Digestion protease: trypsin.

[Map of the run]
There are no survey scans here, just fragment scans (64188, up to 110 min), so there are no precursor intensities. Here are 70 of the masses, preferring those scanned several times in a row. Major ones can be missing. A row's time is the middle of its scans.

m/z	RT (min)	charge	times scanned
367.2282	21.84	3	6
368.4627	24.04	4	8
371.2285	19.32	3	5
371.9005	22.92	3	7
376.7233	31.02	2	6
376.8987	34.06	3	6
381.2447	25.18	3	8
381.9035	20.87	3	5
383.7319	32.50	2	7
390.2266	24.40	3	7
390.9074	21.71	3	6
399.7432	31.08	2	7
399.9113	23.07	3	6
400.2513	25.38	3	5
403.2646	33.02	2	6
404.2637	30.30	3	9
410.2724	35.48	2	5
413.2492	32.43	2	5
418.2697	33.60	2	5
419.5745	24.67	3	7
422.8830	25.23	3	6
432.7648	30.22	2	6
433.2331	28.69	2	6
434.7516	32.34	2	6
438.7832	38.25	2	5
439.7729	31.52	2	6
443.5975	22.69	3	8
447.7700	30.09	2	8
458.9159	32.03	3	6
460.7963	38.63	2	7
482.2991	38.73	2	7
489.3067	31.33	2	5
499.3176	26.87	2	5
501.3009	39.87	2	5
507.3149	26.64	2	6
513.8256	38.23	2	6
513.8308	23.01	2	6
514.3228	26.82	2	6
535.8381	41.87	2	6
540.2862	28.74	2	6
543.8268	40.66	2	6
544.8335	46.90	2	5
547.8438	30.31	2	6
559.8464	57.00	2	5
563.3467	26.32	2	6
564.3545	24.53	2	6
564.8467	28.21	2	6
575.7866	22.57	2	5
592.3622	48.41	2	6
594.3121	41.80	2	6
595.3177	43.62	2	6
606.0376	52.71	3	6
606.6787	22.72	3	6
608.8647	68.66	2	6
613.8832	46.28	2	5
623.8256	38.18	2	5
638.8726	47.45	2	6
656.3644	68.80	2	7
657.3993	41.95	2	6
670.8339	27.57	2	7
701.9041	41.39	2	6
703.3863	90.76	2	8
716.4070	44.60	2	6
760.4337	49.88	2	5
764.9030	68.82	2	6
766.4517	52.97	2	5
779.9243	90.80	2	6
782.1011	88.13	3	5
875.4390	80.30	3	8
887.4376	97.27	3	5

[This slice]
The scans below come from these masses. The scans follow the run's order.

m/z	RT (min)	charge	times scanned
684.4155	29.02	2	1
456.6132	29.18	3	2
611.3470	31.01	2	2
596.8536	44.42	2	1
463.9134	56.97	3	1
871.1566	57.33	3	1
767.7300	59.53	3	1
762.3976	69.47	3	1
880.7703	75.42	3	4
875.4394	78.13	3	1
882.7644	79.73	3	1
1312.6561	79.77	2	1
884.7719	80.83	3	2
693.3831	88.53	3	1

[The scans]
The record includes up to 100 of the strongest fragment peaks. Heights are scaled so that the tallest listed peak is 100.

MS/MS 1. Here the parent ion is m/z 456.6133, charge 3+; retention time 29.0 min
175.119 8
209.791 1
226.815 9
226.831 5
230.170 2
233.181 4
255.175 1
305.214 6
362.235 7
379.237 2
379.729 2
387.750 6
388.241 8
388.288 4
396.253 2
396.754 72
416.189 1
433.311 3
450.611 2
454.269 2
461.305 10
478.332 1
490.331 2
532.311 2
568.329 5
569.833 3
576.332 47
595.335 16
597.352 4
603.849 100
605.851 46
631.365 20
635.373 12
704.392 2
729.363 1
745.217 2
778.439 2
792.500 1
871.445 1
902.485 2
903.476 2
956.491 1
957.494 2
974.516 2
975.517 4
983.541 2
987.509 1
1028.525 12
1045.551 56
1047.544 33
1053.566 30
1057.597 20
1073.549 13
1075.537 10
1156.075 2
Putative peptide: (+304.21)-GVDQGK(+304.21)R
Estimated probability: 95%
Peaks accounted for:
| m/z | ion |
|---|---|
| 175.119 | y1 |
| 792.500 | y4 |
| 396.754 | y4^2 |
| 454.269 | y5^2 |
| 362.235 | b1 |
| 461.305 | b2 |
| 576.332 | b3 |
| 704.392 | b4 |
| 597.352 | b6^2 |
| 388.241 | y4-17^2 |
| 433.311 | a2 |
| 450.611 | precursor-18^3 |
| 305.214 | whole tag |

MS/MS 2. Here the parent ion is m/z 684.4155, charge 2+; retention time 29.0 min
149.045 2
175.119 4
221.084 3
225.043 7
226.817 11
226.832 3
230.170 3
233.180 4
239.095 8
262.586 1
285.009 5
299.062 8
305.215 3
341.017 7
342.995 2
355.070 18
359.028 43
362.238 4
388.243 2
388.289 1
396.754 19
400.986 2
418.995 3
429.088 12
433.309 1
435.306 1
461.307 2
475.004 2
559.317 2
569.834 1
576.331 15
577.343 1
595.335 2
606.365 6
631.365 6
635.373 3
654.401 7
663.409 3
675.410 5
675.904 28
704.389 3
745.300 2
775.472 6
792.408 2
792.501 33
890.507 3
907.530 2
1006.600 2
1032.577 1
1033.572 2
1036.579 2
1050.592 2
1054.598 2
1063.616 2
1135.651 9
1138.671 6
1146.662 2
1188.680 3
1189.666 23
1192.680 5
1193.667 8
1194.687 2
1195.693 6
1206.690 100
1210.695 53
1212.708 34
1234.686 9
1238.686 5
Same neutral mass as scan 1, in a different charge state and at about the same time. The peaks in common include that scan's b1, b2, b3, b4, y1, y4 and y4^2.
Putative peptide: (+304.21)-GVDQGK(+304.21)R
Estimated probability: 95%
Peaks accounted for:
| m/z | ion |
|---|---|
| 175.119 | y1 |
| 792.501 | y4 |
| 396.754 | y4^2 |
| 907.530 | y5 |
| 1006.600 | y6 |
| 362.238 | b1 |
| 461.307 | b2 |
| 576.331 | b3 |
| 704.389 | b4 |
| 775.472 | y4-17 |
| 388.243 | y4-17^2 |
| 890.507 | y5-17 |
| 433.309 | a2 |
| 675.410 | precursor-18^2 |
| 675.904 | precursor-17^2 |
| 305.215 | whole tag |

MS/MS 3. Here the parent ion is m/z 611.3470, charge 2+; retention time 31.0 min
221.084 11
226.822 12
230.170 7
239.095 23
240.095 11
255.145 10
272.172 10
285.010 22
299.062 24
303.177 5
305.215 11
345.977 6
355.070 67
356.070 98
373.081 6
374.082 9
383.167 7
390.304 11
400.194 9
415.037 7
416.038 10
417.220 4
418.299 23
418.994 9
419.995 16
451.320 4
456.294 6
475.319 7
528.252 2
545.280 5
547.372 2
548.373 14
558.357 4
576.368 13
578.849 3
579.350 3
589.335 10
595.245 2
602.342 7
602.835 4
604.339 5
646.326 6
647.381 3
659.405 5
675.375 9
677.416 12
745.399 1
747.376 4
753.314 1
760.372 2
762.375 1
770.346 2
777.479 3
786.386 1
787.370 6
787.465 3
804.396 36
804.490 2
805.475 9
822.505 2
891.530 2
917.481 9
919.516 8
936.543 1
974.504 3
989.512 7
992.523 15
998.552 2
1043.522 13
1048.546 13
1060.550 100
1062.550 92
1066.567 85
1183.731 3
Putative peptide: (+304.21)-IGTTQNQR
Estimated probability: 99%
Peaks accounted for:
| m/z | ion |
|---|---|
| 303.177 | y2 |
| 417.220 | y3 |
| 545.280 | y4 |
| 646.326 | y5 |
| 747.376 | y6 |
| 804.396 | y7 |
| 418.299 | b1 |
| 475.319 | b2 |
| 576.368 | b3 |
| 677.416 | b4 |
| 805.475 | b5 |
| 919.516 | b6 |
| 400.194 | y3-17 |
| 528.252 | y4-17 |
| 786.386 | y7-18 |
| 787.370 | y7-17 |
| 558.357 | b3-18 |
| 659.405 | b4-18 |
| 787.465 | b5-18 |
| 390.304 | a1 |
| 548.373 | a3 |
| 777.479 | a5 |
| 602.342 | precursor-18^2 |
| 602.835 | precursor-17^2 |
| 305.215 | whole tag |

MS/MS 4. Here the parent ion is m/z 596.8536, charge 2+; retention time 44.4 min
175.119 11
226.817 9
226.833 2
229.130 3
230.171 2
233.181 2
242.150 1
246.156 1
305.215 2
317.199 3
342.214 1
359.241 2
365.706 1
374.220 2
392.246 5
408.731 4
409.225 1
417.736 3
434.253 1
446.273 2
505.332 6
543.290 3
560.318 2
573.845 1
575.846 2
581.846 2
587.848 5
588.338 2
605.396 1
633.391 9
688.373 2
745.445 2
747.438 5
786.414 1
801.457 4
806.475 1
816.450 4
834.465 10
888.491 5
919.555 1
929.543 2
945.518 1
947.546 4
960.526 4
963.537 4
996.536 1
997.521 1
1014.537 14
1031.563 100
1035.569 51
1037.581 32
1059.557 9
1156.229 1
Putative peptide: (+304.21)-SLQNSLAR
Estimated probability: 99%
Peaks accounted for:
| m/z | ion |
|---|---|
| 175.119 | y1 |
| 246.156 | y2 |
| 359.241 | y3 |
| 446.273 | y4 |
| 560.318 | y5 |
| 688.373 | y6 |
| 801.457 | y7 |
| 392.246 | b1 |
| 505.332 | b2 |
| 633.391 | b3 |
| 747.438 | b4 |
| 834.465 | b5 |
| 947.546 | b6 |
| 229.130 | y2-17 |
| 342.214 | y3-17 |
| 543.290 | y5-17 |
| 816.450 | b5-18 |
| 929.543 | b6-18 |
| 605.396 | a3 |
| 806.475 | a5 |
| 919.555 | a6 |
| 587.848 | precursor-18^2 |
| 588.338 | precursor-17^2 |
| 305.215 | whole tag |

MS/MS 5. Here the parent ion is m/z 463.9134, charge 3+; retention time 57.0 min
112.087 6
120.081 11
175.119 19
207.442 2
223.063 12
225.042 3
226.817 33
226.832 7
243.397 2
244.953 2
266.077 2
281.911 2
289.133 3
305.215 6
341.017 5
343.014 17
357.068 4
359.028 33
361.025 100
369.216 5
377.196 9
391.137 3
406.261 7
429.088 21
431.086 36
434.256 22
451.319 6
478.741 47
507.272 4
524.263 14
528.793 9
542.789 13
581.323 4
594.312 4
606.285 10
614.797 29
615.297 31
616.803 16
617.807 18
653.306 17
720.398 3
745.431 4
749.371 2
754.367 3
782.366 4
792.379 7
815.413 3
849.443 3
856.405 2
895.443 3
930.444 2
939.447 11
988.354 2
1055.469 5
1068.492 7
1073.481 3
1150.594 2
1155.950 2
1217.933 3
Putative peptide: (+304.21)-EFREFAMR
Estimated probability: 99%
Peaks accounted for:
| m/z | ion |
|---|---|
| 175.119 | y1 |
| 377.196 | y3 |
| 524.263 | y4 |
| 653.306 | y5 |
| 478.741 | y7^2 |
| 434.256 | b1 |
| 581.323 | b2 |
| 369.216 | b3^2 |
| 507.272 | b5^2 |
| 542.789 | b6^2 |
| 289.133 | y2-17 |
| 792.379 | y6-17 |
| 939.447 | y7-17 |
| 720.398 | b3-17 |
| 849.443 | b4-17 |
| 406.261 | a1 |
| 112.087 | imm(R-17) |
| 120.081 | imm(F) |
| 305.215 | whole tag |

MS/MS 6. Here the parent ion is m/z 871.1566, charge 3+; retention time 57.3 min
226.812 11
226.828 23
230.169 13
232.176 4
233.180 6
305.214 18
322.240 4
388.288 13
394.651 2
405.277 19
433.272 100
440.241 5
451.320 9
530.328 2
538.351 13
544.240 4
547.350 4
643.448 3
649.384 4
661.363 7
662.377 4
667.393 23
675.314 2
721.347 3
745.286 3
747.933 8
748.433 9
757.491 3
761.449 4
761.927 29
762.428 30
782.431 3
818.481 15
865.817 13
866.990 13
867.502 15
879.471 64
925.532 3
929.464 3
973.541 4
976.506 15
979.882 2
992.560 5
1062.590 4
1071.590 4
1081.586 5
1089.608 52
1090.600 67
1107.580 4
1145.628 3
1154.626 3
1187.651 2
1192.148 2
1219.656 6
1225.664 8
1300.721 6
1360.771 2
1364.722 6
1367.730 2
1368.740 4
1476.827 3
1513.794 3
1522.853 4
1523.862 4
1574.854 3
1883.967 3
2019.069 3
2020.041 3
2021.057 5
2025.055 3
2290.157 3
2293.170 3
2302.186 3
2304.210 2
Putative peptide: (+304.21)-QPMTVDNK(+304.21)PLPDESK(+304.21)
Estimated probability: 99%
Peaks accounted for:
| m/z | ion |
|---|---|
| 451.320 | y1 |
| 538.351 | y2 |
| 667.393 | y3 |
| 782.431 | y4 |
| 879.471 | y5 |
| 440.241 | y5^2 |
| 992.560 | y6 |
| 1089.608 | y7 |
| 761.449 | y8^2 |
| 818.481 | y9^2 |
| 925.532 | y11^2 |
| 433.272 | b1 |
| 530.328 | b2 |
| 661.363 | b3 |
| 976.506 | b6 |
| 1522.853 | b8 |
| 761.927 | b8^2 |
| 866.990 | b10^2 |
| 649.384 | y3-18 |
| 1071.590 | y7-18 |
| 1081.586 | y14-17^2 |
| 405.277 | a1 |
| 544.240 | internal PMTVD |
| 547.350 | internal NK(+304.21) |
| 643.448 | internal K(+304.21)PL |
| 662.377 | internal DNK(+304.21) |
| 757.491 | internal NK(+304.21)PL |
| 305.214 | whole tag |
| 762.428 | b8^2 isotope |
| 1523.862 | b8 isotope |

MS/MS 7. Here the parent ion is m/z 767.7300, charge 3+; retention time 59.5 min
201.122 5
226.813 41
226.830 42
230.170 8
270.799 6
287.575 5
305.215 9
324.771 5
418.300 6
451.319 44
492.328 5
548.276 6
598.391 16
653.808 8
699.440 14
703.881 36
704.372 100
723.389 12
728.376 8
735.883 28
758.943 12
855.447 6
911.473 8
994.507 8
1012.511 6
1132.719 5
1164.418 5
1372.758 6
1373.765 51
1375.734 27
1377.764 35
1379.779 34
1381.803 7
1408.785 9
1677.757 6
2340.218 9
Putative peptide: (+304.21)-TTTDSTTTNDLM(+15.99)TFK(+304.21)
Estimated probability: 90%
Peaks accounted for:
| m/z | ion |
|---|---|
| 451.319 | y1 |
| 598.391 | y2 |
| 699.440 | y3 |
| 723.389 | b4 |
| 911.473 | b6 |
| 1012.511 | b7 |
| 994.507 | b7-18 |
| 305.215 | whole tag |

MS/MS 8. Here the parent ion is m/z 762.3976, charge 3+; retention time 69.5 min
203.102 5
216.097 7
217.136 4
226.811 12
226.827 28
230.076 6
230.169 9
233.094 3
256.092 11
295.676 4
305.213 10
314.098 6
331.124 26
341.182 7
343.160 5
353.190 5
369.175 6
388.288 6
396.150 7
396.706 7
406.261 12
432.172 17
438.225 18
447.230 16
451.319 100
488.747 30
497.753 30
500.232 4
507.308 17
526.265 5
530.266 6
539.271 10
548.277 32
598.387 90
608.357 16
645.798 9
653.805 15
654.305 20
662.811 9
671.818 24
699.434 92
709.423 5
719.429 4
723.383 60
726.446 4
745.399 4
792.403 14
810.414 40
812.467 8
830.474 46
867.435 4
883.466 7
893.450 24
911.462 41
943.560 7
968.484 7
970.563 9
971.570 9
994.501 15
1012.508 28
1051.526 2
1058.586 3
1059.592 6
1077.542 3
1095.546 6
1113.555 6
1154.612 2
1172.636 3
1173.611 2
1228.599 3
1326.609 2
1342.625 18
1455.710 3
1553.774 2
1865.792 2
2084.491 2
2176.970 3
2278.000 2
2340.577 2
Relative to scan 7, the neutral mass is about 16.00 Da lighter. Recurring here: scan 7's b4, b6, b7, y1, y2 and y3.
Putative peptide: (+304.21)-TTTDSTTTNDLMTFK(+304.21)
Estimated probability: 99%
Peaks accounted for:
| m/z | ion |
|---|---|
| 451.319 | y1 |
| 598.387 | y2 |
| 699.434 | y3 |
| 830.474 | y4 |
| 943.560 | y5 |
| 1058.586 | y6 |
| 1172.636 | y7 |
| 406.261 | b1 |
| 507.308 | b2 |
| 608.357 | b3 |
| 723.383 | b4 |
| 810.414 | b5 |
| 911.462 | b6 |
| 1012.508 | b7 |
| 1113.555 | b8 |
| 1342.625 | b10 |
| 1455.710 | b11 |
| 812.467 | y4-18 |
| 1154.612 | y7-18 |
| 792.403 | b5-18 |
| 893.450 | b6-18 |
| 994.501 | b7-18 |
| 1095.546 | b8-18 |
| 883.466 | a6 |
| 203.102 | internal TT |
| 216.097 | internal TN |
| 230.076 | internal ND |
| 233.094 | internal MT |
| 331.124 | internal TND |
| 343.160 | internal NDL |
| 432.172 | internal TTND |
| 305.213 | whole tag |

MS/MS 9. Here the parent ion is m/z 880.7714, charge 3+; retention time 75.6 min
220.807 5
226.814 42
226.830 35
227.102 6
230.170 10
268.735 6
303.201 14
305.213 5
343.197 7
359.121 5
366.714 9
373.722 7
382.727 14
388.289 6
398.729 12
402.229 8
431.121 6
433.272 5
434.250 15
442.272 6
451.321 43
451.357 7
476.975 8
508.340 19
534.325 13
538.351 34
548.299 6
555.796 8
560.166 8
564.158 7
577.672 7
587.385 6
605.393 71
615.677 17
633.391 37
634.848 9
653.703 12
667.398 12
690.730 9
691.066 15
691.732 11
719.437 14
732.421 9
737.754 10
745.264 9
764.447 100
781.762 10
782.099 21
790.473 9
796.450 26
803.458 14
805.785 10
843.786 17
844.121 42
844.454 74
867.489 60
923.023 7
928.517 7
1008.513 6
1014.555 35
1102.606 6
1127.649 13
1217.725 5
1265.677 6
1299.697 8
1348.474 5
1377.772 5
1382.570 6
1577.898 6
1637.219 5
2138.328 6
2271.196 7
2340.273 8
Putative peptide: (+304.21)-QTVYAFLGDGEM(+15.99)DEPESK(+304.21)
Estimated probability: 99%
Peaks accounted for:
| m/z | ion |
|---|---|
| 451.321 | y1 |
| 538.351 | y2 |
| 667.398 | y3 |
| 764.447 | y4 |
| 382.727 | y4^2 |
| 1008.513 | y6 |
| 433.272 | b1 |
| 534.325 | b2 |
| 633.391 | b3 |
| 796.450 | b4 |
| 867.489 | b5 |
| 1014.555 | b6 |
| 1127.649 | b7 |
| 1299.697 | b9 |
| 373.722 | y4-18^2 |
| 605.393 | a3 |
| 227.102 | internal EP |
| 359.121 | internal GDGE |
| 305.213 | whole tag |

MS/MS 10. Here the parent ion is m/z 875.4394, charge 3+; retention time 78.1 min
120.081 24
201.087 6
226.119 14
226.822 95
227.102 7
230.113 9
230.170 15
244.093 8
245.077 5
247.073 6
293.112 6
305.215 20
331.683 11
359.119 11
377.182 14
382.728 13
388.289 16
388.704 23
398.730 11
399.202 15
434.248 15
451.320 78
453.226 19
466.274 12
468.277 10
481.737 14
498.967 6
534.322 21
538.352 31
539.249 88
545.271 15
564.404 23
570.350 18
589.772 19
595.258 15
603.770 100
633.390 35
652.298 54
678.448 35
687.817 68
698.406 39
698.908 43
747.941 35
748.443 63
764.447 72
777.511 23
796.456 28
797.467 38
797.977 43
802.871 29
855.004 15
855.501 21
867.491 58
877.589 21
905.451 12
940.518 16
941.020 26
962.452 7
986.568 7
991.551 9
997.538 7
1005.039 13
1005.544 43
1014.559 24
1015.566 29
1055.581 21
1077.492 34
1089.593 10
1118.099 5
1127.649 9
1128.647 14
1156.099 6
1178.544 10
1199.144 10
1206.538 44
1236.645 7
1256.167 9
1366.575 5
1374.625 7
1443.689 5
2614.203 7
Against scan 9, the neutral mass is about 16.00 Da lighter. The peaks in common include scan 9's b4, b5, b6, b7, y1, y2, y4 and y4^2.
Putative peptide: (+304.21)-QTVYAFLGDGEMDEPESK(+304.21)
Estimated probability: 99%
Peaks accounted for:
| m/z | ion |
|---|---|
| 451.320 | y1 |
| 538.352 | y2 |
| 764.447 | y4 |
| 382.728 | y4^2 |
| 534.322 | b2 |
| 633.390 | b3 |
| 796.456 | b4 |
| 867.491 | b5 |
| 1014.559 | b6 |
| 1127.649 | b7 |
| 997.538 | b6-17 |
| 986.568 | a6 |
| 359.119 | internal GDGE |
| 120.081 | imm(F) |
| 305.215 | whole tag |
| 1015.566 | b6 isotope |

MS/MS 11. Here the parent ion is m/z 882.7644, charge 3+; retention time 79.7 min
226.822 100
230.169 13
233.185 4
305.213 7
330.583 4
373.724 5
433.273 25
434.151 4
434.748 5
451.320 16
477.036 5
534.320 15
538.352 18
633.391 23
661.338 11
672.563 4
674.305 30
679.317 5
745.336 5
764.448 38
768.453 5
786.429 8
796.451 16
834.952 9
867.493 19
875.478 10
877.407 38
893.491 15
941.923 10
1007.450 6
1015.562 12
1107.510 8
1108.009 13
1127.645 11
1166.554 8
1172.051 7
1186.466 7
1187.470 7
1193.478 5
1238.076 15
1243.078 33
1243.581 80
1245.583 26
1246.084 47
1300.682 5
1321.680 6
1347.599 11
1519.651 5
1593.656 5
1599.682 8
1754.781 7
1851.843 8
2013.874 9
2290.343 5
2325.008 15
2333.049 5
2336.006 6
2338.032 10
Compared with scan 10, the neutral mass is about 21.97 Da heavier. The peaks in common include that scan's b2, b3, b4, b5, b7, y1, y2 and y4.
Putative peptide: (+304.21)-QTVYAFLGDGEMDEPESK(+304.21), carrying a sodium ion in place of a proton (+21.982 Da) at an undetermined site
Estimated probability: 90%
Peaks accounted for:
| m/z | ion |
|---|---|
| 451.320 | y1 |
| 538.352 | y2 |
| 764.448 | y4 |
| 893.491 | y5 |
| 1347.599 | y9 |
| 674.305 | y9^2 |
| 1519.651 | y11 |
| 1007.450 | y15^2 |
| 1107.510 | y17^2 |
| 433.273 | b1 |
| 534.320 | b2 |
| 633.391 | b3 |
| 796.451 | b4 |
| 867.493 | b5 |
| 1127.645 | b7 |
| 373.724 | y4-18^2 |
| 875.478 | y5-18 |
| 768.453 | a4 |
| 305.213 | whole tag |
| 1108.009 | y17^2 isotope |

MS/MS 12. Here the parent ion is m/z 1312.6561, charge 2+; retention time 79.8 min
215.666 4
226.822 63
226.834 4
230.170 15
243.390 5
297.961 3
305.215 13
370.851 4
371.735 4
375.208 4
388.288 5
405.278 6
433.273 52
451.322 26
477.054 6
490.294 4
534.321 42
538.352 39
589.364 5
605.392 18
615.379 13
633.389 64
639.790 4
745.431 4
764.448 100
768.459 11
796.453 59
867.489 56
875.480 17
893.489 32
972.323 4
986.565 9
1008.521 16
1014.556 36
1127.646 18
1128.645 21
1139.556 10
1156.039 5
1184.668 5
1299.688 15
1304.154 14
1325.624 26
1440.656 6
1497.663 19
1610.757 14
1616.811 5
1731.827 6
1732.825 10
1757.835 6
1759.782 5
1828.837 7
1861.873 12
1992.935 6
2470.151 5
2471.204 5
Same neutral mass as scan 10, at another charge, but 2 min later. Shared peaks include that scan's b3, b4, b5, b6, b7, y1, y2 and y4.
Putative peptide: (+304.21)-QTVYAFLGDGEMDEPESK(+304.21)
Estimated probability: 99%
Peaks accounted for:
| m/z | ion |
|---|---|
| 451.322 | y1 |
| 538.352 | y2 |
| 764.448 | y4 |
| 893.489 | y5 |
| 1008.521 | y6 |
| 1139.556 | y7 |
| 1325.624 | y9 |
| 1440.656 | y10 |
| 1497.663 | y11 |
| 1610.757 | y12 |
| 1757.835 | y13 |
| 1828.837 | y14 |
| 433.273 | b1 |
| 534.321 | b2 |
| 633.389 | b3 |
| 796.453 | b4 |
| 867.489 | b5 |
| 1014.556 | b6 |
| 1127.646 | b7 |
| 1184.668 | b8 |
| 1299.688 | b9 |
| 1616.811 | b12 |
| 1731.827 | b13 |
| 875.480 | y5-18 |
| 615.379 | b3-18 |
| 405.278 | a1 |
| 605.392 | a3 |
| 768.459 | a4 |
| 986.565 | a6 |
| 1304.154 | precursor-17^2 |
| 305.215 | whole tag |
| 1128.645 | b7 isotope |
| 1732.825 | b13 isotope |

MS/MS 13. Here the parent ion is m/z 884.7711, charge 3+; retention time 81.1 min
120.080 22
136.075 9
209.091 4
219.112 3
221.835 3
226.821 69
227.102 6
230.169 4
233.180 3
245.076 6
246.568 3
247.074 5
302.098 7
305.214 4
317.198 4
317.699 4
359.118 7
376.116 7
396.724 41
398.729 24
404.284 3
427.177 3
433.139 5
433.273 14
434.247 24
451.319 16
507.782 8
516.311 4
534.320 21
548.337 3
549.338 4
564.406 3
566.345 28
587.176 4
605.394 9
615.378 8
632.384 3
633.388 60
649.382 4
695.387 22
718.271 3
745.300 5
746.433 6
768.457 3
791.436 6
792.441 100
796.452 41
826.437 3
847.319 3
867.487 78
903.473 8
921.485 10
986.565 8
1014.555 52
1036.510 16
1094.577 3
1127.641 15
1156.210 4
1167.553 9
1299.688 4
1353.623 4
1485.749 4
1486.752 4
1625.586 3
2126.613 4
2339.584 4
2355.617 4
Compared with scan 12, this peptide measures about 27.99 Da heavier. Shared peaks include that scan's b2, b3, b4, b5, b6, b7, b9 and y1. Moved by the same mass: scan 12's y2 to 566.345, y4 to 792.441, y5 to 921.485, y6 to 1036.510, y7 to 1167.553.
Putative peptide: (+304.21)-QTVYAFLGDGEMDEPES(+27.99)K(+304.21)
Estimated probability: 90%
Peaks accounted for:
| m/z | ion |
|---|---|
| 451.319 | y1 |
| 566.345 | y2 |
| 695.387 | y3 |
| 792.441 | y4 |
| 396.724 | y4^2 |
| 921.485 | y5 |
| 1036.510 | y6 |
| 1167.553 | y7 |
| 1353.623 | y9 |
| 433.273 | b1 |
| 534.320 | b2 |
| 633.388 | b3 |
| 796.452 | b4 |
| 867.487 | b5 |
| 1014.555 | b6 |
| 1127.641 | b7 |
| 1299.688 | b9 |
| 1485.749 | b11 |
| 548.337 | y2-18 |
| 903.473 | y5-18 |
| 516.311 | b2-18 |
| 615.378 | b3-18 |
| 605.394 | a3 |
| 768.457 | a4 |
| 986.565 | a6 |
| 209.091 | internal EP-18 |
| 219.112 | internal AF |
| 227.102 | internal EP |
| 245.076 | internal DE |
| 247.074 | internal MD |
| 302.098 | internal DGE |
| 359.118 | internal GDGE |
| 376.116 | internal EMD |
| 433.139 | internal DGEM |
| 120.080 | imm(F) |
| 136.075 | imm(Y) |
| 305.214 | whole tag |
| 1486.752 | b11 isotope |

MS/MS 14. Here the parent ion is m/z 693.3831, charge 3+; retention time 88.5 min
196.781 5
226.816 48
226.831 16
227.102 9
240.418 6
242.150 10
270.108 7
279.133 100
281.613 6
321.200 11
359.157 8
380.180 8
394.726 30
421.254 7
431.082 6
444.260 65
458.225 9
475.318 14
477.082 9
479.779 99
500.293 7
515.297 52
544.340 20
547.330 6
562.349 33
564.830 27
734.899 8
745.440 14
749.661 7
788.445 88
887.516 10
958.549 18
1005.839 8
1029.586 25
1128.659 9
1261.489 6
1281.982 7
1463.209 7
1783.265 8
Putative peptide: (+304.21)-GISPEVAAVATDAVLTPY
Estimated probability: 99%
Peaks accounted for:
| m/z | ion |
|---|---|
| 279.133 | y2 |
| 380.180 | y3 |
| 475.318 | b2 |
| 562.349 | b3 |
| 788.445 | b5 |
| 887.516 | b6 |
| 958.549 | b7 |
| 1029.586 | b8 |
| 1128.659 | b9 |
| 544.340 | b3-18 |
| 242.150 | internal VAA |
| 359.157 | internal ATDA |

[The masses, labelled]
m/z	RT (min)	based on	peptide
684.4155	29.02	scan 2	(+304.21)-GVDQGK(+304.21)R
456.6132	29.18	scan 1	(+304.21)-GVDQGK(+304.21)R
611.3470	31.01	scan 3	(+304.21)-IGTTQNQR
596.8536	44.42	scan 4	(+304.21)-SLQNSLAR
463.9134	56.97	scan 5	(+304.21)-EFREFAMR
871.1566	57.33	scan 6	(+304.21)-QPMTVDNK(+304.21)PLPDESK(+304.21)
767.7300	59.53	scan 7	(+304.21)-TTTDSTTTNDLM(+15.99)TFK(+304.21)
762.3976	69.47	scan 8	(+304.21)-TTTDSTTTNDLMTFK(+304.21)
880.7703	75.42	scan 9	(+304.21)-QTVYAFLGDGEM(+15.99)DEPESK(+304.21)
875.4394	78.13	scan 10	(+304.21)-QTVYAFLGDGEMDEPESK(+304.21)
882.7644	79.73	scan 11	(+304.21)-QTVYAFLGDGEMDEPESK(+304.21) plus a sodium ion in place of a proton (+21.982 Da), site not determined
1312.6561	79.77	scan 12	(+304.21)-QTVYAFLGDGEMDEPESK(+304.21)
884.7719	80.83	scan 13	(+304.21)-QTVYAFLGDGEMDEPES(+27.99)K(+304.21)
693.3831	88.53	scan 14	(+304.21)-GISPEVAAVATDAVLTPY